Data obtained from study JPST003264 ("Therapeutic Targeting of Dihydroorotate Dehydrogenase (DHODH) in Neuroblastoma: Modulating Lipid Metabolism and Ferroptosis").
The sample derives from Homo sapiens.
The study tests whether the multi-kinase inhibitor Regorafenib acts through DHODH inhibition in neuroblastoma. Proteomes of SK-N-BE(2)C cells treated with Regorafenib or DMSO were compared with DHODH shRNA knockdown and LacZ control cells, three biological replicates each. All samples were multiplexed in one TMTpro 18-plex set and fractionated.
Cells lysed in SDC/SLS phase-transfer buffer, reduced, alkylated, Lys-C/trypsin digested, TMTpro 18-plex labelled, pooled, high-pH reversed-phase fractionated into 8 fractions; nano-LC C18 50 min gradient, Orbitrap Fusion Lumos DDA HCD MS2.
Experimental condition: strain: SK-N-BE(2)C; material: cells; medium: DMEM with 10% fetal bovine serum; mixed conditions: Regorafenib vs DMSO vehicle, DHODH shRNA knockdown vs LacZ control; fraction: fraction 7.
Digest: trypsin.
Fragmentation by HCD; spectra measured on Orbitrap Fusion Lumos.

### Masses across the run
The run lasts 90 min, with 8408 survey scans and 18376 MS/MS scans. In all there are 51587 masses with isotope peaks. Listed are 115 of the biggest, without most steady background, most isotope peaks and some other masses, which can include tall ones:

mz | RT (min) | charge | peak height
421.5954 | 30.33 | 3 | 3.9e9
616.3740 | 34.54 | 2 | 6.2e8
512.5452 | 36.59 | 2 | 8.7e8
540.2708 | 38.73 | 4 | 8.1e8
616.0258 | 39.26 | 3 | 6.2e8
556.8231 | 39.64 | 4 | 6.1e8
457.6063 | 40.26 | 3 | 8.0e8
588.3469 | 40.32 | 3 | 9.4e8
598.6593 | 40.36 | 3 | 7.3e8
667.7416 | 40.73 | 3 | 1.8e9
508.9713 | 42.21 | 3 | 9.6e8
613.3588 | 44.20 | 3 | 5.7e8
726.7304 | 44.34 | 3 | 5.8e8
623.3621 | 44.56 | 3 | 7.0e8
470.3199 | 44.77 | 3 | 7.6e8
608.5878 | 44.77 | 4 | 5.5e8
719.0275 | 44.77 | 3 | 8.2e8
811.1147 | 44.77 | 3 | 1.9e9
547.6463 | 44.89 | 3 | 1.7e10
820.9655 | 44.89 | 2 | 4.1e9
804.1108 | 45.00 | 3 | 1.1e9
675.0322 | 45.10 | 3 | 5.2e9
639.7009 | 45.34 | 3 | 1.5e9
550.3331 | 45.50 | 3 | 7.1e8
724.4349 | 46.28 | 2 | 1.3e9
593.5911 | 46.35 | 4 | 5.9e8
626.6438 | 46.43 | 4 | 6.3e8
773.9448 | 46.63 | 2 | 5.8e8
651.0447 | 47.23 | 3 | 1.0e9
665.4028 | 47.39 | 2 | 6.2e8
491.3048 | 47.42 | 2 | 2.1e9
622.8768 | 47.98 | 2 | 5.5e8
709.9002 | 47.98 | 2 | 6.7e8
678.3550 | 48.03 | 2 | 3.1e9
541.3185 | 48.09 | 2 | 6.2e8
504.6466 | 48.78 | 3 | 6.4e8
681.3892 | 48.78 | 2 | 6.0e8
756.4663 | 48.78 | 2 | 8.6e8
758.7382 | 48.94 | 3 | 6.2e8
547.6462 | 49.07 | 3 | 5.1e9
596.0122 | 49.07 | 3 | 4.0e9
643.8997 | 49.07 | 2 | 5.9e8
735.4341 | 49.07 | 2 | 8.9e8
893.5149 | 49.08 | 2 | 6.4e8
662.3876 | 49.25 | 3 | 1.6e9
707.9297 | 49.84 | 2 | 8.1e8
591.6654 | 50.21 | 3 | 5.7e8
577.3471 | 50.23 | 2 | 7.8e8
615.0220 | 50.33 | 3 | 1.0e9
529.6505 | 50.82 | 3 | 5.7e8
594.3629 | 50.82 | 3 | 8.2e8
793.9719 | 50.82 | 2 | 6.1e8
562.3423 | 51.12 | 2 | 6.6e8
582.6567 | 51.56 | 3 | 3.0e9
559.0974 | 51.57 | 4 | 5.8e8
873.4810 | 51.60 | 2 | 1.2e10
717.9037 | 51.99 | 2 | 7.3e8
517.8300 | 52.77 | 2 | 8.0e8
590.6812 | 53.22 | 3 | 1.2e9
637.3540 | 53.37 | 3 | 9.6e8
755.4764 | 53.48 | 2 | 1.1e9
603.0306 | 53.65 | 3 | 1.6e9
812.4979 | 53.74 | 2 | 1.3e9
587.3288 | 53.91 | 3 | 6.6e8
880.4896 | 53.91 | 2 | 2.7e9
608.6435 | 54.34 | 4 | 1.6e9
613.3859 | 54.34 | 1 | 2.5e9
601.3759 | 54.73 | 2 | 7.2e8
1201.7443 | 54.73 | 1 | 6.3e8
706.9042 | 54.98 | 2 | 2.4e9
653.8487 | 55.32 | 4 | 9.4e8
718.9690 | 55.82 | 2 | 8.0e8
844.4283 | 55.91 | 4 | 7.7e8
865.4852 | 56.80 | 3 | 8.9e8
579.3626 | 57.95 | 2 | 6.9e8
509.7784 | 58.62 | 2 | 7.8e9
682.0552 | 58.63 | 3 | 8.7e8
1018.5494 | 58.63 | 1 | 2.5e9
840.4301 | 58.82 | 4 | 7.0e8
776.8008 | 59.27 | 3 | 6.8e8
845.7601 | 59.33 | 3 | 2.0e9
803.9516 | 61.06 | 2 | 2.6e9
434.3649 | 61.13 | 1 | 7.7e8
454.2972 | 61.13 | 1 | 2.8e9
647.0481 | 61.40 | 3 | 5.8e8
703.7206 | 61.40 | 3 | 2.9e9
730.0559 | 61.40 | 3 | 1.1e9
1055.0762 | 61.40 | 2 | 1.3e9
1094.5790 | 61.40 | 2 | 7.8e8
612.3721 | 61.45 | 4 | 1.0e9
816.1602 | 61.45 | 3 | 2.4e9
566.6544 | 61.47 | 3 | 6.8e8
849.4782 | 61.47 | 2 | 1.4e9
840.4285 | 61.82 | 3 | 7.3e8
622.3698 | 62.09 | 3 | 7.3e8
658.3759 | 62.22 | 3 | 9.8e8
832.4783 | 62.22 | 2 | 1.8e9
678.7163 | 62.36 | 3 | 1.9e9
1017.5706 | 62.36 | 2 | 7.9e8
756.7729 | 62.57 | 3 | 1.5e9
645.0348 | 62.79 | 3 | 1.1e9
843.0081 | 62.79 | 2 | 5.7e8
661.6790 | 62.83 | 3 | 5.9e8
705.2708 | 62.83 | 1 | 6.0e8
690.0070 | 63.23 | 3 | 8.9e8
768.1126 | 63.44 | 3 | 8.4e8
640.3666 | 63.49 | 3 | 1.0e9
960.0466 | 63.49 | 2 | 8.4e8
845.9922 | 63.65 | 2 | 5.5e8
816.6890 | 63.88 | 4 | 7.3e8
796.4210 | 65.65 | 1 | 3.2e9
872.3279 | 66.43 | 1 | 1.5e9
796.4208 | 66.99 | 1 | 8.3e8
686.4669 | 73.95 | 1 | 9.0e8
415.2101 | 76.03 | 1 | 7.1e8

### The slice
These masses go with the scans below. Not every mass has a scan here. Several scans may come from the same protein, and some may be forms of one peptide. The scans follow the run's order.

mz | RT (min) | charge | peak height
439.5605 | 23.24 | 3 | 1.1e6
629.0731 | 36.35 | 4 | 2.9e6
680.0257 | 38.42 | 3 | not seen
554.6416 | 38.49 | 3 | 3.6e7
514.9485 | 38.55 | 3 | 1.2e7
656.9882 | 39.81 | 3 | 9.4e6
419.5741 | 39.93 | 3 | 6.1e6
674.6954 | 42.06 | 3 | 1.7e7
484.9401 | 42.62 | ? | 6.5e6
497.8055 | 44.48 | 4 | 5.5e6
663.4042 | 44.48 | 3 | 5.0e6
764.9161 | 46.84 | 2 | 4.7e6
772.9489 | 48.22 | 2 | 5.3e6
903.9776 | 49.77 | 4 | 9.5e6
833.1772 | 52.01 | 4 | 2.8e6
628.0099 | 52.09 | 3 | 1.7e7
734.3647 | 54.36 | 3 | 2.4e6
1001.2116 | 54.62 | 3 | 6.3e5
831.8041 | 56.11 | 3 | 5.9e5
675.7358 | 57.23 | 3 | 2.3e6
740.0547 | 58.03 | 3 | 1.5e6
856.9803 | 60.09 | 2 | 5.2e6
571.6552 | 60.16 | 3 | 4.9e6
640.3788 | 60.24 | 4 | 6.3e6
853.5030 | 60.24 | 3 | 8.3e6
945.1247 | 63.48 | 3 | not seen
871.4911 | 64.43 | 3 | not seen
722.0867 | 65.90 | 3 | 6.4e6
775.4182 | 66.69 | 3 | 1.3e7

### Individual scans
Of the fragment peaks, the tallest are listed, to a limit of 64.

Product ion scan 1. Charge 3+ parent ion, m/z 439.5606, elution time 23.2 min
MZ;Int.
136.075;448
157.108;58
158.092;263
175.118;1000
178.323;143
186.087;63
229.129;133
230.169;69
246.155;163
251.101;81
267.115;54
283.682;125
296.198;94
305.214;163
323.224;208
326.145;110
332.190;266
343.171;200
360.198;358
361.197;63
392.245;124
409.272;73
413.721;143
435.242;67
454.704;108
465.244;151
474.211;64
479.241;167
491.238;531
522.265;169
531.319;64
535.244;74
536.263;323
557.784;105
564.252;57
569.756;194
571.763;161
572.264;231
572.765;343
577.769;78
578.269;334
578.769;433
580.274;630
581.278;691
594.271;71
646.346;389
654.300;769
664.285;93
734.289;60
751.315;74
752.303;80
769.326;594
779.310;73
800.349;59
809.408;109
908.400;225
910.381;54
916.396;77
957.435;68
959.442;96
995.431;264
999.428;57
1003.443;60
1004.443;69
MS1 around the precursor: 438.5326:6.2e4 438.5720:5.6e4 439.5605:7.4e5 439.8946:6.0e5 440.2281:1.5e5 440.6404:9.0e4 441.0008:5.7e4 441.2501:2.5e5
Possible sequences:
#1 (tmtpro)-SRDYMNAR | 99%
Source protein: Cleavage stimulation factor subunit 3 (CSTF3, Q12996)
Fragment assignments:
* 175.118 = y1
* 246.155 = y2
* 360.198 = y3
* 491.238 = y4
* 654.300 = y5
* 769.326 = y6
* 392.245 = b1
* 332.190 = b3++
* 413.721 = b4++
* 479.241 = b5++
* 536.263 = b6++
* 157.108 = y1-H2O
* 158.092 = y1-NH3
* 229.129 = y2-NH3
* 343.171 = y3-NH3
* 474.211 = y4-NH3
* 751.315 = y6-H2O
* 752.303 = y6-NH3
* 908.400 = y7-NH3
* 454.704 = y7-NH3++
* 531.319 = b2-NH3
* 646.346 = b3-NH3
* 809.408 = b4-NH3
* 186.087 = int NA
* 136.075 = immonium Y
* 305.214 = whole tag

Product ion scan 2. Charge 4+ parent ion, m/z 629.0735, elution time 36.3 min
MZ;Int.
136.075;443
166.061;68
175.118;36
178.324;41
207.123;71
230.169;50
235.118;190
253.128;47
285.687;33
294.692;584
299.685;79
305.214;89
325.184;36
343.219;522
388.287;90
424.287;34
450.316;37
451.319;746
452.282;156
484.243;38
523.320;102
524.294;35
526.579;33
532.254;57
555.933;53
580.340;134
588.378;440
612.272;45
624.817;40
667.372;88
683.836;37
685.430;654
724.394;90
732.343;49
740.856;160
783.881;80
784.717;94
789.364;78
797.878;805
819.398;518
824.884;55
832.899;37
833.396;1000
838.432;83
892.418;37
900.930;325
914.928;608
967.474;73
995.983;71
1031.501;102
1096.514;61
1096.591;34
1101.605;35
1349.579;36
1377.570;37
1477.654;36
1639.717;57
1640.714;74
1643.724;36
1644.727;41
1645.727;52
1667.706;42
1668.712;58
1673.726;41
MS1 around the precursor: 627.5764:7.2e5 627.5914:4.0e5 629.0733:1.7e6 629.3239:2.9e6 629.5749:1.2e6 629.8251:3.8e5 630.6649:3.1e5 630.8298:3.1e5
Possible sequences:
#1 (tmtpro)-FAGSGNEENRNNAYPHK(tmtpro) | 99%
Source protein: NHL repeat-containing protein 2 (NHLRC2, Q8NBF2)
Fragment assignments:
* 451.319 = y1
* 588.378 = y2
* 294.692 = y2++
* 685.430 = y3
* 343.219 = y3++
* 484.243 = y14++++
* 995.983 = y15++
* 1031.501 = y16++
* 452.282 = b1
* 523.320 = b2
* 580.340 = b3
* 667.372 = b4
* 724.394 = b5
* 838.432 = b6
* 967.474 = b7
* 1096.514 = b8
* 683.836 = b10++
* 740.856 = b11++
* 797.878 = b12++
* 833.396 = b13++
* 914.928 = b14++
* 732.343 = b11-NH3++
* 789.364 = b12-NH3++
* 824.884 = b13-NH3++
* 424.287 = a1
* 624.817 = precursor-NH3++++
* 207.123 = int PH-CO
* 235.118 = int PH
* 136.075 = immonium Y
* 305.214 = whole tag

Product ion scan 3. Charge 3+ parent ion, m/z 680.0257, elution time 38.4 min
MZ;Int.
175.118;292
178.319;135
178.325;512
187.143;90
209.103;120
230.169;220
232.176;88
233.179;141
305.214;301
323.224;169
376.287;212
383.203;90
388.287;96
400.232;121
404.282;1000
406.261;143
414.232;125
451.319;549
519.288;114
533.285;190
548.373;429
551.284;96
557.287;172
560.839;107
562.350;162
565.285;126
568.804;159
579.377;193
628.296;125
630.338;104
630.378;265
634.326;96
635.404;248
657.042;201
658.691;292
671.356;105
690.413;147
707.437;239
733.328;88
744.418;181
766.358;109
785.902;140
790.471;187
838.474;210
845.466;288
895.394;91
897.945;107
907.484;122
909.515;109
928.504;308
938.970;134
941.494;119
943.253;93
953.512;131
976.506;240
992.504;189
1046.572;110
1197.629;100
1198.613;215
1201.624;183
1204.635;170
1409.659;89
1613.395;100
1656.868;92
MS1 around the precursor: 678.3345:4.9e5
Possible sequences:
#1 (tmtpro)-VPENTM(ox)HAMQQK(tmtpro) | 99%
Source protein: Alpha-actinin-1 (ACTN1, P12814)
Fragment assignments:
* 451.319 = y1
* 579.377 = y2
* 707.437 = y3
* 838.474 = y4
* 909.515 = y5
* 1046.572 = y6
* 404.282 = b1
* 630.378 = b3
* 744.418 = b4
* 845.466 = b5
* 992.504 = b6
* 565.285 = b7++
* 562.350 = y2-NH3
* 690.413 = y3-NH3
* 928.504 = b6-CH4SO
* 376.287 = a1
* 658.691 = precursor-CH4SO+++
* 305.214 = whole tag

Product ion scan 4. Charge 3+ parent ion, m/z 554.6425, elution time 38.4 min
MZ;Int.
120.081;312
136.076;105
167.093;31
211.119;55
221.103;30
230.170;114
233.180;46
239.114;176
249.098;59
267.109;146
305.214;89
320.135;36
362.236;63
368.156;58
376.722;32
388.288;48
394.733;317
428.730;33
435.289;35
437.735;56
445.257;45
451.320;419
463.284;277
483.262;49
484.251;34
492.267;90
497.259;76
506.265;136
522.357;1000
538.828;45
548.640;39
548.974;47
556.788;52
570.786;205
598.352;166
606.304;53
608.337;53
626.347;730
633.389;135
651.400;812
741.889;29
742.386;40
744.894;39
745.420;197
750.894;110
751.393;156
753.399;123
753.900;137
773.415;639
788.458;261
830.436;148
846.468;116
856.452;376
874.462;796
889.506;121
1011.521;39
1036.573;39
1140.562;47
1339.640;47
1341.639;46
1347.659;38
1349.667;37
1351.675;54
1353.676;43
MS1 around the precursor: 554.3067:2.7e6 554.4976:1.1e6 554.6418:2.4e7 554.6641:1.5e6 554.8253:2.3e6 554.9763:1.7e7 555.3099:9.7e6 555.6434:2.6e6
Possible sequences:
#1 (tmtpro)-GTYFTHEAK(tmtpro) | 99%
Source protein: Cell adhesion molecule 1 (CADM1, Q9BY67)
Fragment assignments:
* 451.320 = y1
* 522.357 = y2
* 651.400 = y3
* 788.458 = y4
* 394.733 = y4++
* 889.506 = y5
* 445.257 = y5++
* 1036.573 = y6
* 362.236 = b1
* 463.284 = b2
* 626.347 = b3
* 773.415 = b4
* 874.462 = b5
* 1011.521 = b6
* 506.265 = b6++
* 1140.562 = b7
* 570.786 = b7++
* 606.304 = b8++
* 633.389 = y3-H2O
* 608.337 = b3-H2O
* 856.452 = b5-H2O
* 497.259 = b6-H2O++
* 435.289 = a2
* 598.352 = a3
* 745.420 = a4
* 846.468 = a5
* 548.640 = precursor-H2O+++
* 211.119 = int TH-CO
* 221.103 = int TH-H2O
* 239.114 = int TH
* 249.098 = int HE-H2O
* 267.109 = int HE
* 368.156 = int THE
* 120.081 = immonium F
* 136.076 = immonium Y
* 305.214 = whole tag
* 548.974 = precursor-H2O+++ iso1

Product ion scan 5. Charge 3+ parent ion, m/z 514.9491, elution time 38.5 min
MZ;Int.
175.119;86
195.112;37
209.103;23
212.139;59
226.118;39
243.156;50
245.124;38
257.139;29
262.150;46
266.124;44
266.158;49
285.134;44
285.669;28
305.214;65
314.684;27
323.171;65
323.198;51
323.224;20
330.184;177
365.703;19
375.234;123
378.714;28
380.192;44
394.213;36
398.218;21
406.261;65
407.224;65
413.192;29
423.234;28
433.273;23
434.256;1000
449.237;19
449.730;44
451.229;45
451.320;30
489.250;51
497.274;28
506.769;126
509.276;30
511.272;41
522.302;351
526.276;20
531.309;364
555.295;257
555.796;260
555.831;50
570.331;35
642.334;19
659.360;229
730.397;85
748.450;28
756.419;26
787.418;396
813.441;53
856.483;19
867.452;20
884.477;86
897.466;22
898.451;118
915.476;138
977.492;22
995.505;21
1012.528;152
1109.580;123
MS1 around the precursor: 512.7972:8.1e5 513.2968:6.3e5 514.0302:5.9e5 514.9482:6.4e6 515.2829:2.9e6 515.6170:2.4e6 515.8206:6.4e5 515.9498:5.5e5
Possible sequences:
#1 (tmtpro)-EPPQGAHFLSR | 99%
Source protein: Dihydrofolate reductase (DHFR, P00374)
Fragment assignments:
* 175.119 = y1
* 262.150 = y2
* 375.234 = y3
* 522.302 = y4
* 659.360 = y5
* 330.184 = y5++
* 730.397 = y6
* 365.703 = y6++
* 787.418 = y7
* 394.213 = y7++
* 915.476 = y8
* 1012.528 = y9
* 506.769 = y9++
* 1109.580 = y10
* 555.295 = y10++
* 434.256 = b1
* 531.309 = b2
* 756.419 = b4
* 813.441 = b5
* 884.477 = b6
* 511.272 = b7++
* 245.124 = y2-NH3
* 642.334 = y5-NH3
* 897.466 = y8-H2O
* 898.451 = y8-NH3
* 449.237 = y8-H2O++
* 449.730 = y8-NH3++
* 995.505 = y9-NH3
* 867.452 = b6-NH3
* 406.261 = a1
* 856.483 = a6
* 509.276 = precursor-NH3+++
* 195.112 = int PP
* 209.103 = int AH
* 226.118 = int PQ
* 257.139 = int HF-CO
* 266.124 = int GAH
* 285.134 = int HF
* 323.171 = int PPQ
* 380.192 = int PPQG
* 398.218 = int HFL
* 413.192 = int GAHF
* 451.229 = int PPQGA
* 305.214 = whole tag
* 555.796 = y10++ iso1

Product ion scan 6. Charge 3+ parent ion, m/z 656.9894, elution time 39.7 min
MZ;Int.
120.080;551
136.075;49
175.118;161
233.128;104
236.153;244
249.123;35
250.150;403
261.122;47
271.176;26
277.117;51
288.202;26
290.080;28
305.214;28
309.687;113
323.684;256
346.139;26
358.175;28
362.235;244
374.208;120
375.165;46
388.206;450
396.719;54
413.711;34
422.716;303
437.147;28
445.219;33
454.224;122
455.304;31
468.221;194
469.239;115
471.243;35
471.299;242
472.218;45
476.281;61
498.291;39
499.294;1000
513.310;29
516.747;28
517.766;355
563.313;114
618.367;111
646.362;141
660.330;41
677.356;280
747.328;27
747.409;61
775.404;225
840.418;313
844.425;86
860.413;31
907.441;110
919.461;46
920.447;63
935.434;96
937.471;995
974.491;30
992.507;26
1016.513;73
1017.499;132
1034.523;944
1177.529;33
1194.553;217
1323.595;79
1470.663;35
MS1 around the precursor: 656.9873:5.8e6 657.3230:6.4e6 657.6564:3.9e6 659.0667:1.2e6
Possible sequences:
#1 (tmtpro)-GHFEC(cam)PPYNSSTIR | 99%
Source protein: Lariat debranching enzyme (DBR1, Q9UK59)
Fragment assignments:
* 175.118 = y1
* 288.202 = y2
* 476.281 = y4
* 563.313 = y5
* 677.356 = y6
* 840.418 = y7
* 937.471 = y8
* 469.239 = y8++
* 1034.523 = y9
* 517.766 = y9++
* 1194.553 = y10
* 1323.595 = y11
* 1470.663 = y12
* 362.235 = b1
* 499.294 = b2
* 250.150 = b2++
* 646.362 = b3
* 323.684 = b3++
* 775.404 = b4
* 388.206 = b4++
* 935.434 = b5
* 468.221 = b5++
* 516.747 = b6++
* 271.176 = y2-NH3
* 660.330 = y6-NH3
* 919.461 = y8-H2O
* 920.447 = y8-NH3
* 1016.513 = y9-H2O
* 1017.499 = y9-NH3
* 1177.529 = y10-NH3
* 471.299 = a2
* 618.367 = a3
* 747.409 = a4
* 907.441 = a5
* 233.128 = int PY-CO
* 249.123 = int FE-CO
* 261.122 = int PY
* 277.117 = int FE
* 290.080 = int EC(cam)
* 358.175 = int PPY
* 375.165 = int PYN
* 437.147 = int FEC(cam)
* 472.218 = int PPYN
* 120.080 = immonium F
* 136.075 = immonium Y
* 305.214 = whole tag

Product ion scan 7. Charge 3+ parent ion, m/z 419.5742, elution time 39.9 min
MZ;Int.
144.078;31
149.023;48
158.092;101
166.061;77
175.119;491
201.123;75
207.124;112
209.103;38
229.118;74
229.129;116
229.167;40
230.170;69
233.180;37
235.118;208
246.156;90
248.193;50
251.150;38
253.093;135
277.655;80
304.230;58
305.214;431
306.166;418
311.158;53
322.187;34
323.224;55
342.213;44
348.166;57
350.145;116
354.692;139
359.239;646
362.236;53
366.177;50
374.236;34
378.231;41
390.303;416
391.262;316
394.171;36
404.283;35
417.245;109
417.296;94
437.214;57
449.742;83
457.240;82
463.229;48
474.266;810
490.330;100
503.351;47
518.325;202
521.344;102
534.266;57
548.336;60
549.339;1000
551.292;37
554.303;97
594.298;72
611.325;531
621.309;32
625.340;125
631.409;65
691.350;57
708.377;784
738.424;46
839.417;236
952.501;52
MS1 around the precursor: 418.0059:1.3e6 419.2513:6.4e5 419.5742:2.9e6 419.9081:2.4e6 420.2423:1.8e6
Possible sequences:
#1 (tmtpro)-LMPHDLAR | 99%
Source protein: Trifunctional enzyme subunit beta, mitochondrial (HADHB, P55084)
Fragment assignments:
* 175.119 = y1
* 246.156 = y2
* 359.239 = y3
* 474.266 = y4
* 611.325 = y5
* 306.166 = y5++
* 708.377 = y6
* 354.692 = y6++
* 839.417 = y7
* 549.339 = b2
* 449.742 = b5++
* 158.092 = y1-NH3
* 229.129 = y2-NH3
* 342.213 = y3-NH3
* 457.240 = y4-NH3
* 594.298 = y5-NH3
* 691.350 = y6-NH3
* 390.303 = a1
* 521.344 = a2
* 201.123 = int DL-CO
* 207.124 = int PH-CO
* 229.118 = int DL
* 235.118 = int PH
* 253.093 = int HD
* 350.145 = int PHD
* 366.177 = int HDL
* 437.214 = int HDLA
* 463.229 = int PHDL
* 534.266 = int PHDLA
* 305.214 = whole tag

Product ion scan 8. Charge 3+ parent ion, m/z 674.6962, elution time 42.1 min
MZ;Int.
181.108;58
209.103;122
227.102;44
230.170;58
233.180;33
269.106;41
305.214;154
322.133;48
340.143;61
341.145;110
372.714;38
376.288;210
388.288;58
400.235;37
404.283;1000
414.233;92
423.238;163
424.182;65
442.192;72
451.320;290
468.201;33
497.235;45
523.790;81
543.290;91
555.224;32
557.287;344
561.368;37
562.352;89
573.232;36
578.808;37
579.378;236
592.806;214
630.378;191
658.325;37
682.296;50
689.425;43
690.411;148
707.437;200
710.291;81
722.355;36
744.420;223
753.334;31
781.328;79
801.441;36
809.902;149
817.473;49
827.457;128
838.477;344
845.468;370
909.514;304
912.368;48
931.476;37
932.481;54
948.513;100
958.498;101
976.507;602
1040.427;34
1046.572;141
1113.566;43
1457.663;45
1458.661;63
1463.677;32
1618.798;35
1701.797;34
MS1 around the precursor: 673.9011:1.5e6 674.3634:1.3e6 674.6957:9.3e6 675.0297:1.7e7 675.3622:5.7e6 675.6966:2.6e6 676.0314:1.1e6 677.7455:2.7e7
Relative to scan 3, the neutral mass is about 15.99 Da lighter. Shared peaks include scan 3's b4, b5, y1, y2, y3, y4, y5 and y6. Shifted by that mass, divided by the ion's charge: scan 3's b6 to 976.507, b7++ to 557.287.
Possible sequences:
#1 (tmtpro)-VPENTMHAMQQK(tmtpro) | 99%
Source protein: Alpha-actinin-1 (ACTN1, P12814)
Fragment assignments:
* 451.320 = y1
* 579.378 = y2
* 707.437 = y3
* 838.477 = y4
* 909.514 = y5
* 1046.572 = y6
* 523.790 = y6++
* 1618.798 = y11
* 809.902 = y11++
* 404.283 = b1
* 630.378 = b3
* 744.420 = b4
* 845.468 = b5
* 976.507 = b6
* 1113.566 = b7
* 557.287 = b7++
* 592.806 = b8++
* 658.325 = b9++
* 722.355 = b10++
* 561.368 = y2-H2O
* 562.352 = y2-NH3
* 689.425 = y3-H2O
* 690.411 = y3-NH3
* 827.457 = b5-H2O
* 958.498 = b6-H2O
* 376.288 = a1
* 817.473 = a5
* 948.513 = a6
* 181.108 = int HA-CO
* 209.103 = int HA
* 227.102 = int PE
* 269.106 = int MH
* 340.143 = int MHA
* 341.145 = int PEN
* 442.192 = int PENT
* 468.201 = int HAMQ
* 573.232 = int PENTM
* 710.291 = int PENTMH
* 305.214 = whole tag

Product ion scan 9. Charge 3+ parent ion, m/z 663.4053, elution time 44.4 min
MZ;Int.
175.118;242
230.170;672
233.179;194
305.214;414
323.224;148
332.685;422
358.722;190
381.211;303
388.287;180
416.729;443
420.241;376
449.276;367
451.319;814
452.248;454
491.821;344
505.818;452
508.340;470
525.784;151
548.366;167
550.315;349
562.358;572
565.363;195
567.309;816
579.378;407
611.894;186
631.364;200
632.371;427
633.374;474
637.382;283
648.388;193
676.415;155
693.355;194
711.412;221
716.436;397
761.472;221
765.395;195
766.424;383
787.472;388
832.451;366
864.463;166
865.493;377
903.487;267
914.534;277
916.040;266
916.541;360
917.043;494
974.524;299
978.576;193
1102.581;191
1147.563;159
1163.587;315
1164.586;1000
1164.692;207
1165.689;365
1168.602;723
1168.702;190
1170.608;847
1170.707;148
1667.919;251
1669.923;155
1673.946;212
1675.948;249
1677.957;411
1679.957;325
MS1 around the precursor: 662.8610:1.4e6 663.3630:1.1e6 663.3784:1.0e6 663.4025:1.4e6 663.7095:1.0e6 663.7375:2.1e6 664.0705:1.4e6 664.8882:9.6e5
Possible sequences:
#1 (tmtpro)-K(tmtpro)C(cam)IIVEEGK(tmtpro) | 99%
Source protein: Destrin (DSTN, P60981)
Fragment assignments:
* 451.319 = y1
* 508.340 = y2
* 637.382 = y3
* 766.424 = y4
* 865.493 = y5
* 978.576 = y6
* 449.276 = b2++
* 505.818 = b3++
* 562.358 = b4++
* 611.894 = b5++
* 676.415 = b6++
* 305.214 = whole tag

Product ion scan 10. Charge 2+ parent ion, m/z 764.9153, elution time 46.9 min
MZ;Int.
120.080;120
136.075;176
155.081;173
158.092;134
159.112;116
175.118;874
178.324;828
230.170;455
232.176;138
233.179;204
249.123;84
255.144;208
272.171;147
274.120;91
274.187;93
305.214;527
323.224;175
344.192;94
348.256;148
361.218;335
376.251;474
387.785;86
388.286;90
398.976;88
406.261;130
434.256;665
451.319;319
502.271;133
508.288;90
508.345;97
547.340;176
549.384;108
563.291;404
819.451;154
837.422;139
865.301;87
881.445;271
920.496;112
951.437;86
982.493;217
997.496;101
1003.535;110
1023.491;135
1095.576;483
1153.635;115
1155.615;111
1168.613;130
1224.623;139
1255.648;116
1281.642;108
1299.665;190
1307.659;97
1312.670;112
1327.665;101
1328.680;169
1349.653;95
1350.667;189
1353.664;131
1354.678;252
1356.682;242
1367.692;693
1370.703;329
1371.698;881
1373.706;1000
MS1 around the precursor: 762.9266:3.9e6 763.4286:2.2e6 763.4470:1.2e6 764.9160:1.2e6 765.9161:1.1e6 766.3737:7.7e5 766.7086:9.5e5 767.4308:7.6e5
Possible sequences:
#1 (tmtpro)-ELTGGGTTFSVR | 99%
Source protein: Bromodomain-containing protein 1 (BRD1, O95696)
Fragment assignments:
* 175.118 = y1
* 274.187 = y2
* 361.218 = y3
* 508.288 = y4
* 881.445 = y9
* 982.493 = y10
* 1095.576 = y11
* 434.256 = b1
* 547.340 = b2
* 819.451 = b6
* 920.496 = b7
* 1168.613 = b9
* 1255.648 = b10
* 158.092 = y1-NH3
* 344.192 = y3-NH3
* 1003.535 = b8-H2O
* 406.261 = a1
* 120.080 = immonium F
* 305.214 = whole tag

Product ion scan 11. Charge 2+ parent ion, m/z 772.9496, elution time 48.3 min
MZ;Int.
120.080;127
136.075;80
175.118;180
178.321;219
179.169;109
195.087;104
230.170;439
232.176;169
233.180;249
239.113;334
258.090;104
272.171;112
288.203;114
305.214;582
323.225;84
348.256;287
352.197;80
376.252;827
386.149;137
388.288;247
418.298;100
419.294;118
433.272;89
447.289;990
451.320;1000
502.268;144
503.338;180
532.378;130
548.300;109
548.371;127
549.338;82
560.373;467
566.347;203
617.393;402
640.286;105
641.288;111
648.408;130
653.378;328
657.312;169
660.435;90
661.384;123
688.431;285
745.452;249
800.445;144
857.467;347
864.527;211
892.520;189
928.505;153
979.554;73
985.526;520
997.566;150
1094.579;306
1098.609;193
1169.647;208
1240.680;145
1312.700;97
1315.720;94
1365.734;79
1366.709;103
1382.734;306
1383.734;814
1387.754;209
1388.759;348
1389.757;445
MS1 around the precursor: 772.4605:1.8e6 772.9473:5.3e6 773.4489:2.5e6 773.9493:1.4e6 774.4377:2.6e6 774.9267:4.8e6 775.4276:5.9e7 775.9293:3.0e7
Possible sequences:
#1 (tmtpro)-AALGAGFSDK(tmtpro) | 99%
Source protein: Trifunctional enzyme subunit beta, mitochondrial (HADHB, P55084)
Fragment assignments:
* 451.320 = y1
* 566.347 = y2
* 653.378 = y3
* 800.445 = y4
* 857.467 = y5
* 928.505 = y6
* 985.526 = y7
* 1098.609 = y8
* 1169.647 = y9
* 376.252 = b1
* 447.289 = b2
* 560.373 = b3
* 617.393 = b4
* 688.431 = b5
* 745.452 = b6
* 892.520 = b7
* 979.554 = b8
* 1094.579 = b9
* 348.256 = a1
* 419.294 = a2
* 532.378 = a3
* 660.435 = a5
* 864.527 = a7
* 120.080 = immonium F
* 305.214 = whole tag

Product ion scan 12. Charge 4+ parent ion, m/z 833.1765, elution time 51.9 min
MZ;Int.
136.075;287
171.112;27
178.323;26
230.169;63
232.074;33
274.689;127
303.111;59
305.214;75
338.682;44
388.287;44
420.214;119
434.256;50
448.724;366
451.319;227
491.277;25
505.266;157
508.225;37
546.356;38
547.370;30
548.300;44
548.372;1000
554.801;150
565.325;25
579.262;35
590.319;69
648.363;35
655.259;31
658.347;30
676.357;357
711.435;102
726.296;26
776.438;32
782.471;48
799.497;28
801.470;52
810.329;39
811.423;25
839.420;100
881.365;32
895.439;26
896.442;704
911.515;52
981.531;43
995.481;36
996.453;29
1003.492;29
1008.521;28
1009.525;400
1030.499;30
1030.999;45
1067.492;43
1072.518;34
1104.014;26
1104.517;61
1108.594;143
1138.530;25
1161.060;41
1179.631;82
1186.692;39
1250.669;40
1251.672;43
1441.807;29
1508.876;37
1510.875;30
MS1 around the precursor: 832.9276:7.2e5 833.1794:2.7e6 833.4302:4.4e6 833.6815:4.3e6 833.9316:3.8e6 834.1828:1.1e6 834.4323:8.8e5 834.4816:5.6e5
Possible sequences:
#1 (tmtpro)-EGGQYGLVAAC(cam)AAGGQGHAM(ox)IVEAYPK(tmtpro) | 99%
Source protein: Trifunctional enzyme subunit beta, mitochondrial (HADHB, P55084)
Fragment assignments:
* 451.319 = y1
* 548.372 = y2
* 274.689 = y2++
* 711.435 = y3
* 782.471 = y4
* 911.515 = y5
* 434.256 = b1
* 491.277 = b2
* 548.300 = b3
* 676.357 = b4
* 839.420 = b5
* 896.442 = b6
* 1009.525 = b7
* 1108.594 = b8
* 1179.631 = b9
* 1250.669 = b10
* 1030.499 = b19++
* 1104.014 = b20++
* 658.347 = b4-H2O
* 648.363 = a4
* 811.423 = a5
* 981.531 = a7
* 171.112 = int GL
* 232.074 = int AC(cam)
* 303.111 = int AAC(cam)
* 136.075 = immonium Y
* 305.214 = whole tag
* 1030.999 = b19++ iso1
* 1104.517 = b20++ iso1
* 1251.672 = b10 iso1

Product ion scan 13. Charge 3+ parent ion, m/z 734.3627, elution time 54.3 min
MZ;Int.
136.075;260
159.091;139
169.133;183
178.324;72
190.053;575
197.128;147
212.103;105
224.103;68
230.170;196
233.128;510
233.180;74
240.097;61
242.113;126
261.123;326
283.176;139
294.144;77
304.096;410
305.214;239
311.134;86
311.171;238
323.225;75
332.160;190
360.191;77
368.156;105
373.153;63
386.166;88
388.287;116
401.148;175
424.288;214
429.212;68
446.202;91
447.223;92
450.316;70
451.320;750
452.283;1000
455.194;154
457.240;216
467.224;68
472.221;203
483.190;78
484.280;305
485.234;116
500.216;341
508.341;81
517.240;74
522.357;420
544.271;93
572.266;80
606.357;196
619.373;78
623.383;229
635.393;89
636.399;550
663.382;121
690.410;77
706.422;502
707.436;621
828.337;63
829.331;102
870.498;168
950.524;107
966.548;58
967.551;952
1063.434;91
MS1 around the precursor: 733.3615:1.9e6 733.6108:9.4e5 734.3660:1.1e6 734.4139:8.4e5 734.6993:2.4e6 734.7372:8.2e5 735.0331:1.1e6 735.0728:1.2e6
Possible sequences:
#1 (ac)-M(ox)NPVYSPGSSGVPYANAK(tmtpro) | 99%
Source protein: Myelin-associated neurite-outgrowth inhibitor (FAM168B, A1KXE4)
Fragment assignments:
* 451.320 = y1
* 522.357 = y2
* 636.399 = y3
* 707.436 = y4
* 870.498 = y5
* 967.551 = y6
* 484.280 = y6++
* 190.053 = b1
* 304.096 = b2
* 401.148 = b3
* 500.216 = b4
* 619.373 = y3-NH3
* 690.410 = y4-NH3
* 950.524 = y6-NH3
* 240.097 = b2-CH4SO
* 483.190 = b4-NH3
* 373.153 = a3
* 472.221 = a4
* 169.133 = int PV-CO
* 197.128 = int PV
* 212.103 = int NP
* 224.103 = int SPG-H2O
* 233.128 = int PY-CO
* 242.113 = int SPG
* 261.123 = int PY
* 311.171 = int NPV
* 332.160 = int PYA
* 360.191 = int PVY
* 386.166 = int PGSSG
* 446.202 = int PYAN
* 447.223 = int PVYS
* 485.234 = int PGSSGV
* 517.240 = int PYANA
* 544.271 = int PVYSP
* 136.075 = immonium Y
* 305.214 = whole tag

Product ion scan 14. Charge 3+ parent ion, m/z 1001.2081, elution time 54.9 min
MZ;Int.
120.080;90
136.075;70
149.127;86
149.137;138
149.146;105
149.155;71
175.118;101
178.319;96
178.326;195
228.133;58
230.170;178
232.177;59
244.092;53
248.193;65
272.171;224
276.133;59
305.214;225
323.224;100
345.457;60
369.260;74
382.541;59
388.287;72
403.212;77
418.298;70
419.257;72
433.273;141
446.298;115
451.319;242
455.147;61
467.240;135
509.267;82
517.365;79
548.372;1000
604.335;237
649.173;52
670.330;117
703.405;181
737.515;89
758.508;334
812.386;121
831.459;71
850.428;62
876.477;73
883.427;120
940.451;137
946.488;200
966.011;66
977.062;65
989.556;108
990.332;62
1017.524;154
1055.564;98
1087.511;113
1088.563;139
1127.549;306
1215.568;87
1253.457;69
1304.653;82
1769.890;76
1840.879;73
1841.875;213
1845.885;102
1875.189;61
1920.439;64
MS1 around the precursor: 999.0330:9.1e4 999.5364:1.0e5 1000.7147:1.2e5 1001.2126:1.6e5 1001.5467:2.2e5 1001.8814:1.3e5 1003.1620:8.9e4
Possible sequences:
#1 (tmtpro)-NANVQDAATNSAVLNENNVPLPK(tmtpro) | 90%
Source protein: Band 4.1-like protein 5 (EPB41L5, Q9HCM4)
Fragment assignments:
* 451.319 = y1
* 548.372 = y2
* 758.508 = y4
* 419.257 = b1
* 604.335 = b3
* 703.405 = b4
* 831.459 = b5
* 946.488 = b6
* 1017.524 = b7
* 1088.563 = b8
* 305.214 = whole tag
Likely co-fragmented peptide: (tmtpro)-AC(cam)EFAGFQC(cam)QIQFGPHNEQK(tmtpro), 3+, precursor 1002.16. Ions: b4 812.386, b5 883.427, b6 940.451, b7 1087.511, b8 1215.568

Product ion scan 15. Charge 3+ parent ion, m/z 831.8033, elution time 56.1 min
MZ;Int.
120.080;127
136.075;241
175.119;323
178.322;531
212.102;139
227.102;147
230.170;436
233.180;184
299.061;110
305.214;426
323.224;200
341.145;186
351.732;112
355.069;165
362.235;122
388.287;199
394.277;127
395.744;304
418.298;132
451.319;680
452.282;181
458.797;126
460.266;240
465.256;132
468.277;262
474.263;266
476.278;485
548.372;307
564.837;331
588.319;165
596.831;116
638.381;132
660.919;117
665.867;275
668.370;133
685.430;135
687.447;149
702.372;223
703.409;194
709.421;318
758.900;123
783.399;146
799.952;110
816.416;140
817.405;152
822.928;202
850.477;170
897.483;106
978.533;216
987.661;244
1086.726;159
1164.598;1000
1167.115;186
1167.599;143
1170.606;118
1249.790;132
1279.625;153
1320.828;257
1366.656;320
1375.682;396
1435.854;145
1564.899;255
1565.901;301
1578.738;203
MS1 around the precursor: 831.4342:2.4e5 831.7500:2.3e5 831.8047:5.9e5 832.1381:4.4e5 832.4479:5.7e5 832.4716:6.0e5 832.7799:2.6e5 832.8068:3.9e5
Possible sequences:
#1 (tmtpro)-GNPENIEDAYVAVIRPK(tmtpro) | 99%
Source protein: Krev interaction trapped protein 1 (KRIT1, O00522)
Fragment assignments:
* 451.319 = y1
* 548.372 = y2
* 987.661 = y6
* 1086.726 = y7
* 1249.790 = y8
* 1320.828 = y9
* 660.919 = y9++
* 1435.854 = y10
* 1564.899 = y11
* 362.235 = b1
* 476.278 = b2
* 702.372 = b4
* 816.416 = b5
* 687.447 = y3-NH3
* 709.421 = y10-H2O++
* 341.145 = int NPE
* 136.075 = immonium Y
* 305.214 = whole tag
* 1565.901 = y11 iso1

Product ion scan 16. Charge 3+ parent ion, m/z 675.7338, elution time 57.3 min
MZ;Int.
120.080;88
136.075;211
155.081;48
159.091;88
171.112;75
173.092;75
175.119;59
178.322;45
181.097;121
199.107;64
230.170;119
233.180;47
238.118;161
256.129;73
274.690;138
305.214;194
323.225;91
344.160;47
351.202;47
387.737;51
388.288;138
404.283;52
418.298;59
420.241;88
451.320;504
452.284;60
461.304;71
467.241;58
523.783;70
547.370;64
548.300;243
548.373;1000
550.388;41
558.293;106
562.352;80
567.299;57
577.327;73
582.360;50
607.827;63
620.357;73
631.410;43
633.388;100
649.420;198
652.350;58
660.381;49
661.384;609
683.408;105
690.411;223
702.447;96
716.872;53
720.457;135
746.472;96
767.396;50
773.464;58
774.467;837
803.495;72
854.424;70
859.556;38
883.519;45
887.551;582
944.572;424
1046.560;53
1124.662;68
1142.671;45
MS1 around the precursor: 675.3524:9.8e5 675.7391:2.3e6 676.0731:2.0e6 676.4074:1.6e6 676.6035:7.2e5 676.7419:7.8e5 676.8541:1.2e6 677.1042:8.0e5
Possible sequences:
#1 (tmtpro)-DQLLLGPTYATPK(tmtpro) | 99%
Source protein: Trifunctional enzyme subunit beta, mitochondrial (HADHB, P55084)
Fragment assignments:
* 451.320 = y1
* 548.373 = y2
* 274.690 = y2++
* 649.420 = y3
* 720.457 = y4
* 883.519 = y5
* 420.241 = b1
* 548.300 = b2
* 661.384 = b3
* 774.467 = b4
* 887.551 = b5
* 944.572 = b6
* 1142.671 = b8
* 631.410 = y3-H2O
* 702.447 = y4-H2O
* 1124.662 = b8-H2O
* 633.388 = a3
* 746.472 = a4
* 859.556 = a5
* 155.081 = int GP
* 171.112 = int LG
* 173.092 = int AT
* 181.097 = int PT-H2O
* 199.107 = int PT
* 238.118 = int GPT-H2O
* 256.129 = int GPT
* 136.075 = immonium Y
* 305.214 = whole tag

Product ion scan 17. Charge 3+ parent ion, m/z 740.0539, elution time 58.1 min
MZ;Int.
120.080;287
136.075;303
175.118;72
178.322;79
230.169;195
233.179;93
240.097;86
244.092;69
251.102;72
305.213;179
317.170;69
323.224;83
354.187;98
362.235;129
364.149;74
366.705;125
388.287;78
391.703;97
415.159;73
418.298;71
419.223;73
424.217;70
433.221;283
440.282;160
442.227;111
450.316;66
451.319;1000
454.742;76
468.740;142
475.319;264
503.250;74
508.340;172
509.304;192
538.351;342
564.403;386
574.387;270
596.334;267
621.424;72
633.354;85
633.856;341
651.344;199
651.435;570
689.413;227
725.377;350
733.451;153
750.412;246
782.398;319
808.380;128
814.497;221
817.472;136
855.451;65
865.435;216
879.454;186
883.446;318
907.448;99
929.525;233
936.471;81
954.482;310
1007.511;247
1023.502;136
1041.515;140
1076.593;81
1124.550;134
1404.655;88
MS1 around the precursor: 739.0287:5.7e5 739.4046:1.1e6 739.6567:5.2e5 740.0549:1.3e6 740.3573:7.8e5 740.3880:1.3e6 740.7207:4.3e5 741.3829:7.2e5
Possible sequences:
#1 (tmtpro)-GFSEGTASTFDYSLK(tmtpro) | 99%
Source protein: Intermembrane lipid transfer protein VPS13C (VPS13C, Q709C8)
Fragment assignments:
* 451.319 = y1
* 564.403 = y2
* 651.435 = y3
* 814.497 = y4
* 929.525 = y5
* 1076.593 = y6
* 362.235 = b1
* 509.304 = b2
* 596.334 = b3
* 725.377 = b4
* 782.398 = b5
* 883.446 = b6
* 954.482 = b7
* 1041.515 = b8
* 1404.655 = b11
* 865.435 = b6-H2O
* 936.471 = b7-H2O
* 1023.502 = b8-H2O
* 1124.550 = b9-H2O
* 855.451 = a6
* 251.102 = int YS
* 364.149 = int FSE
* 120.080 = immonium F
* 136.075 = immonium Y
* 305.213 = whole tag

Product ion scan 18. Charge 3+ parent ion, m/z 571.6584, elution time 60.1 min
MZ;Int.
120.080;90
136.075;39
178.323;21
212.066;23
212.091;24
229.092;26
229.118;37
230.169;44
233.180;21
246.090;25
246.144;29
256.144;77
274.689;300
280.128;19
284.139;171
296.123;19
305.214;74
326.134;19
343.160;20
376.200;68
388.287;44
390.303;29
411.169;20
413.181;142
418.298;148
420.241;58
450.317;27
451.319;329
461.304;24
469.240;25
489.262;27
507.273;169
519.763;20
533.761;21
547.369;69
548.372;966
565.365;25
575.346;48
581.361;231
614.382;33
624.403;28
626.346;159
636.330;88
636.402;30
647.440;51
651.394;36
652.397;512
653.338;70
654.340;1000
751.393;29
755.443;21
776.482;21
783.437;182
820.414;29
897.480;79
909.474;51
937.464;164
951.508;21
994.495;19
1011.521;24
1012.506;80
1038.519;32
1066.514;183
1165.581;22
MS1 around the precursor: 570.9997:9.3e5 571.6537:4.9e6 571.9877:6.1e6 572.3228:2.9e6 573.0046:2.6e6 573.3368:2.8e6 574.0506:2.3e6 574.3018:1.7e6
Possible sequences:
#1 (tmtpro)-DSFPWEVPK(tmtpro) | 90%
Source protein: S-adenosylmethionine synthase isoform type-2 (MAT2A, P31153)
Fragment assignments:
* 451.319 = y1
* 548.372 = y2
* 274.689 = y2++
* 647.440 = y3
* 776.482 = y4
* 420.241 = b1
* 507.273 = b2
* 654.340 = b3
* 751.393 = b4
* 937.464 = b5
* 1066.514 = b6
* 1165.581 = b7
* 489.262 = b2-H2O
* 636.330 = b3-H2O
* 626.346 = a3
* 909.474 = a5
* 1038.519 = a6
* 229.118 = int EV
* 256.144 = int PW-CO
* 284.139 = int PW
* 413.181 = int PWE
* 120.080 = immonium F
* 305.214 = whole tag
Likely co-fragmented peptide: (tmtpro)-LYAMNNI, 2+, precursor 571.81. Ions: y2 246.144, b2 581.361, b3 652.397, b4 783.437, b5 897.480, b6 1011.521

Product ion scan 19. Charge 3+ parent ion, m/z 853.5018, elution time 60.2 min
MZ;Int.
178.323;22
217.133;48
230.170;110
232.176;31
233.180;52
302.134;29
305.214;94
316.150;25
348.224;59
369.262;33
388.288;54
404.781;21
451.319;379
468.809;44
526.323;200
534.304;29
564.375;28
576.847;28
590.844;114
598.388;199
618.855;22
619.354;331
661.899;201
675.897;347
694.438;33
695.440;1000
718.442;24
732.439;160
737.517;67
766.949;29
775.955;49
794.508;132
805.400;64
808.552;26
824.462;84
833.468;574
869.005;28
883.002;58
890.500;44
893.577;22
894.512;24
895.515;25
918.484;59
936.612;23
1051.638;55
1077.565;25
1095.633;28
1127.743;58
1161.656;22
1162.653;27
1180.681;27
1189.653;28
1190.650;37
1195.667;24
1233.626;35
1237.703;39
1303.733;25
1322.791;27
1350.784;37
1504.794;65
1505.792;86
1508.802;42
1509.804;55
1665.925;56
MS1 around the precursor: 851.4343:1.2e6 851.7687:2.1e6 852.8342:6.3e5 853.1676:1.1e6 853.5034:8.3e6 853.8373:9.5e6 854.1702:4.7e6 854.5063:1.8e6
Possible sequences:
#1 (tmtpro)-K(tmtpro)AQDEGLLSDVVPFK(tmtpro) | 99%
Source protein: Trifunctional enzyme subunit beta, mitochondrial (HADHB, P55084)
Fragment assignments:
* 451.319 = y1
* 598.388 = y2
* 695.440 = y3
* 348.224 = y3++
* 794.508 = y4
* 893.577 = y5
* 1095.633 = y7
* 737.517 = b1
* 369.262 = b1++
* 808.552 = b2
* 404.781 = b2++
* 936.612 = b3
* 468.809 = b3++
* 1051.638 = b4
* 526.323 = b4++
* 1180.681 = b5
* 590.844 = b5++
* 1237.703 = b6
* 619.354 = b6++
* 1350.784 = b7
* 675.897 = b7++
* 732.439 = b8++
* 775.955 = b9++
* 1665.925 = b10
* 833.468 = b10++
* 883.002 = b11++
* 766.949 = b9-H2O++
* 824.462 = b10-H2O++
* 1322.791 = a7
* 302.134 = int SDV
* 316.150 = int LSD
* 305.214 = whole tag

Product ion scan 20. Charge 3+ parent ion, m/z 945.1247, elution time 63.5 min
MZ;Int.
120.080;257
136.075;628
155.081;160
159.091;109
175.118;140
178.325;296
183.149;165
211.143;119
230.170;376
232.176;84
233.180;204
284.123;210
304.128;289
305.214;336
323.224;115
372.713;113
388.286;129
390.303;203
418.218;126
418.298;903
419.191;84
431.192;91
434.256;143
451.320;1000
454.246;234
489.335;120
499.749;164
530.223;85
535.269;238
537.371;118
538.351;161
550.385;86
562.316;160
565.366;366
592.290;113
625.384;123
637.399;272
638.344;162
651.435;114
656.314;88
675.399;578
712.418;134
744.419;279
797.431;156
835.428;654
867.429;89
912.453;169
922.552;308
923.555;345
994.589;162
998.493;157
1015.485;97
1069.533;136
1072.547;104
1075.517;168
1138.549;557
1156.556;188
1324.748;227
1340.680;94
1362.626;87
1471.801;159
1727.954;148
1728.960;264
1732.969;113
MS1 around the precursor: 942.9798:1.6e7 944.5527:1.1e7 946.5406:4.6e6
Possible sequences:
#1 (tmtpro)-EAGIC(cam)YASIAMATDYDC(cam)WK(tmtpro) | 90%
Source protein: S-methyl-5'-thioadenosine phosphorylase (MTAP, Q13126)
Fragment assignments:
* 451.320 = y1
* 637.399 = y2
* 797.431 = y3
* 912.453 = y4
* 1075.517 = y5
* 1362.626 = y8
* 434.256 = b1
* 562.316 = b3
* 675.399 = b4
* 835.428 = b5
* 998.493 = b6
* 1069.533 = b7
* 1156.556 = b8
* 1340.680 = b10
* 1138.549 = b8-H2O
* 136.075 = immonium Y
* 159.091 = immonium W
* 305.214 = whole tag

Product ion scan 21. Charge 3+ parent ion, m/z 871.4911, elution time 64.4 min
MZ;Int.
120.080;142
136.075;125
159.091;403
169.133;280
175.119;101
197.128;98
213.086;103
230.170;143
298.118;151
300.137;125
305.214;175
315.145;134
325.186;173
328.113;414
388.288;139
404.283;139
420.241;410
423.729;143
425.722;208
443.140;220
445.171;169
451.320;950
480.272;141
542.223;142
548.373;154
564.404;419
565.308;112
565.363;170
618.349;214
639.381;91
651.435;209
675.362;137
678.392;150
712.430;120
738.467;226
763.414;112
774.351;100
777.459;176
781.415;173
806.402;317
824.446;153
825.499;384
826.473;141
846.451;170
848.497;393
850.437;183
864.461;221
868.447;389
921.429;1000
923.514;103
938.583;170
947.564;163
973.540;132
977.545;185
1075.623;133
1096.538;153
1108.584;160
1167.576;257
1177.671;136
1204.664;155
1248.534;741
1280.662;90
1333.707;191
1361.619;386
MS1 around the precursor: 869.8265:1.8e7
Possible sequences:
#1 (tmtpro)-ESLETLMLITPADSGSVLK(tmtpro) | 90%
Source protein: Band 4.1-like protein 5 (EPB41L5, Q9HCM4)
Fragment assignments:
* 451.320 = y1
* 564.404 = y2
* 1177.671 = y9
* 763.414 = b4
* 864.461 = b5
* 977.545 = b6
* 1108.584 = b7
* 846.451 = b5-H2O
* 305.214 = whole tag

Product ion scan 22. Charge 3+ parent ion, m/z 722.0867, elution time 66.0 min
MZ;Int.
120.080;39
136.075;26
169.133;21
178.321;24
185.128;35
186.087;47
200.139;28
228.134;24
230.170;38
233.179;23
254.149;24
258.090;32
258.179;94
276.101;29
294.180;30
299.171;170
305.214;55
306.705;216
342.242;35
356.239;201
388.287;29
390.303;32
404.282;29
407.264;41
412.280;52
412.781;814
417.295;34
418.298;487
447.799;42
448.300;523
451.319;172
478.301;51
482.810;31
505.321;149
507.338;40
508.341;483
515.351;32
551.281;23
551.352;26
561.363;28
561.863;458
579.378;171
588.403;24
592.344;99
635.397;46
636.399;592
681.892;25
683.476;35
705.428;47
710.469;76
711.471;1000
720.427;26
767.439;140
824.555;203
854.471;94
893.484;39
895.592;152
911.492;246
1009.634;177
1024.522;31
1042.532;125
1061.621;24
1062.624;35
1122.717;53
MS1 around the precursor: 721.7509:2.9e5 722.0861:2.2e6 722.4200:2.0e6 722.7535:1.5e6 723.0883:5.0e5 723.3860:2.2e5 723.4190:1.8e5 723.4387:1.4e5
Possible sequences:
#1 (tmtpro)-LPPVLANLMGSMGAGK(tmtpro) | 99%
Source protein: Serine/threonine-protein phosphatase 1 regulatory subunit 10 (PPP1R10, Q96QC0)
Fragment assignments:
* 451.319 = y1
* 508.341 = y2
* 579.378 = y3
* 636.399 = y4
* 767.439 = y5
* 854.471 = y6
* 911.492 = y7
* 1042.532 = y8
* 418.298 = b1
* 515.351 = b2
* 711.471 = b4
* 824.555 = b5
* 895.592 = b6
* 1009.634 = b7
* 1122.717 = b8
* 893.484 = y7-H2O
* 1024.522 = y8-H2O
* 390.303 = a1
* 683.476 = a4
* 185.128 = int LA
* 186.087 = int AN
* 200.139 = int NL-CO
* 228.134 = int NL
* 258.090 = int MGS-H2O
* 276.101 = int MGS
* 294.180 = int PPV
* 299.171 = int LAN
* 407.264 = int PPVL
* 478.301 = int PPVLA
* 592.344 = int PPVLAN
* 305.214 = whole tag

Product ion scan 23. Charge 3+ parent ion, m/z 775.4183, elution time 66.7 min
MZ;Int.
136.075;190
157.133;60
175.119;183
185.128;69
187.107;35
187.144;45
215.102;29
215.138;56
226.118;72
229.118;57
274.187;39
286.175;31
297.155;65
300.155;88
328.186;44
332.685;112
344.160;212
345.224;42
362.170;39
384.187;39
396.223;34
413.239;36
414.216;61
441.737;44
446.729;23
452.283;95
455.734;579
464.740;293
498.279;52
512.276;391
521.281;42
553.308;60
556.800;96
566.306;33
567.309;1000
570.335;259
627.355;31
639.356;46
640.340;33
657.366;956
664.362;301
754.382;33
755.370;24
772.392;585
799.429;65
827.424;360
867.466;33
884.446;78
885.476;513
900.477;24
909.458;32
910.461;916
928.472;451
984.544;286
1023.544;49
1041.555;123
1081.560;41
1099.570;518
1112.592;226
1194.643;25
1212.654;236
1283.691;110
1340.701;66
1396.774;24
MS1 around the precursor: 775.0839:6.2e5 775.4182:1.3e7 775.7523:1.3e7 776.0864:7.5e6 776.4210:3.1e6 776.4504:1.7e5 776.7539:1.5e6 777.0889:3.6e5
Possible sequences:
#1 (tmtpro)-FDPYTLAIDVLDSPQAVR | 99%
Source protein: Tyrosine 3-monooxygenase (TH, P07101)
Fragment assignments:
* 175.119 = y1
* 274.187 = y2
* 345.224 = y3
* 570.335 = y5
* 657.366 = y6
* 772.392 = y7
* 885.476 = y8
* 984.544 = y9
* 1099.570 = y10
* 1212.654 = y11
* 1283.691 = y12
* 1396.774 = y13
* 452.283 = b1
* 567.309 = b2
* 664.362 = b3
* 827.424 = b4
* 928.472 = b5
* 1041.555 = b6
* 1112.592 = b7
* 1340.701 = b9
* 553.308 = y5-NH3
* 639.356 = y6-H2O
* 640.340 = y6-NH3
* 754.382 = y7-H2O
* 755.370 = y7-NH3
* 867.466 = y8-H2O
* 1081.560 = y10-H2O
* 1194.643 = y11-H2O
* 910.461 = b5-H2O
* 1023.544 = b6-H2O
* 799.429 = a4
* 900.477 = a5
* 157.133 = int LA-CO
* 185.128 = int LA
* 187.107 = int DV-CO
* 187.144 = int TL-CO
* 215.102 = int DV
* 215.138 = int TL
* 226.118 = int PQ
* 229.118 = int ID
* 286.175 = int TLA
* 297.155 = int PQA
* 300.155 = int AID
* 328.186 = int IDV
* 344.160 = int PYT-H2O
* 362.170 = int PYT
* 384.187 = int SPQA
* 396.223 = int PQAV
* 413.239 = int LAID
* 136.075 = immonium Y

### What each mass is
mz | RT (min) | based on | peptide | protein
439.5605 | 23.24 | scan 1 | (tmtpro)-SRDYMNAR | CSTF3
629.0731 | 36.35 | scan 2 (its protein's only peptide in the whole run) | (tmtpro)-FAGSGNEENRNNAYPHK(tmtpro) | NHLRC2 (rests on one peptide)
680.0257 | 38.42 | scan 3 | (tmtpro)-VPENTM(ox)HAMQQK(tmtpro) | ACTN1
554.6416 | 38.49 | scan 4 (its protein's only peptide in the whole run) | (tmtpro)-GTYFTHEAK(tmtpro) | CADM1 (rests on one peptide)
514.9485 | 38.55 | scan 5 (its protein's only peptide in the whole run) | (tmtpro)-EPPQGAHFLSR | DHFR (rests on one peptide)
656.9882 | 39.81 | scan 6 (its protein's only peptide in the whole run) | (tmtpro)-GHFEC(cam)PPYNSSTIR | DBR1 (rests on one peptide)
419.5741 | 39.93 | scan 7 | (tmtpro)-LMPHDLAR | HADHB
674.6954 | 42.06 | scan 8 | (tmtpro)-VPENTMHAMQQK(tmtpro) | ACTN1
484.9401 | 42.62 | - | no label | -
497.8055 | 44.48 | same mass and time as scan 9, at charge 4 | (tmtpro)-K(tmtpro)C(cam)IIVEEGK(tmtpro) | DSTN
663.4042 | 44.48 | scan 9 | (tmtpro)-K(tmtpro)C(cam)IIVEEGK(tmtpro) | DSTN
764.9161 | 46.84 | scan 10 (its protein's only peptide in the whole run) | (tmtpro)-ELTGGGTTFSVR | BRD1 (rests on one peptide)
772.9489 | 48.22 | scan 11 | (tmtpro)-AALGAGFSDK(tmtpro) | HADHB
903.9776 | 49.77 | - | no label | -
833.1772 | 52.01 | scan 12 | (tmtpro)-EGGQYGLVAAC(cam)AAGGQGHAM(ox)IVEAYPK(tmtpro) | HADHB
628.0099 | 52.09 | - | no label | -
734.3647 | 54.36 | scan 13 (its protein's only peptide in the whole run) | (ac)-M(ox)NPVYSPGSSGVPYANAK(tmtpro) | FAM168B (rests on one peptide)
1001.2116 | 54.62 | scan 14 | (tmtpro)-NANVQDAATNSAVLNENNVPLPK(tmtpro) | EPB41L5
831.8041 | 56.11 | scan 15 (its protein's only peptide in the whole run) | (tmtpro)-GNPENIEDAYVAVIRPK(tmtpro) | KRIT1 (rests on one peptide)
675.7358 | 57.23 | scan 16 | (tmtpro)-DQLLLGPTYATPK(tmtpro) | HADHB
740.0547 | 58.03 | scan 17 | (tmtpro)-GFSEGTASTFDYSLK(tmtpro) | VPS13C
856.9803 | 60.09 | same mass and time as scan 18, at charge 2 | (tmtpro)-DSFPWEVPK(tmtpro) | MAT2A
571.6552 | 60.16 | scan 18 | (tmtpro)-DSFPWEVPK(tmtpro) | MAT2A
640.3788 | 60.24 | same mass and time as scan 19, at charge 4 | (tmtpro)-K(tmtpro)AQDEGLLSDVVPFK(tmtpro) | HADHB
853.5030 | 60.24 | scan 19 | (tmtpro)-K(tmtpro)AQDEGLLSDVVPFK(tmtpro) | HADHB
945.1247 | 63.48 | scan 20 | (tmtpro)-EAGIC(cam)YASIAMATDYDC(cam)WK(tmtpro) | MTAP
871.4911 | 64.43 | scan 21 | (tmtpro)-ESLETLMLITPADSGSVLK(tmtpro) | EPB41L5
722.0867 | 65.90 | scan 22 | (tmtpro)-LPPVLANLMGSMGAGK(tmtpro) | PPP1R10
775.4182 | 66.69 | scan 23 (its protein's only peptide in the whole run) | (tmtpro)-FDPYTLAIDVLDSPQAVR | TH (rests on one peptide)

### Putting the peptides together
- Scans 7, 11, 12, 16 and 19: 5 peptides of Trifunctional enzyme subunit beta, mitochondrial (HADHB, P55084). These scans cover residues 74-81, 119-128, 254-268, 349-361 and 448-474 of its 474 residues.
- Scans 14 and 21: 2 peptides of Band 4.1-like protein 5 (EPB41L5, Q9HCM4). These scans cover residues 588-629 of its 733 residues.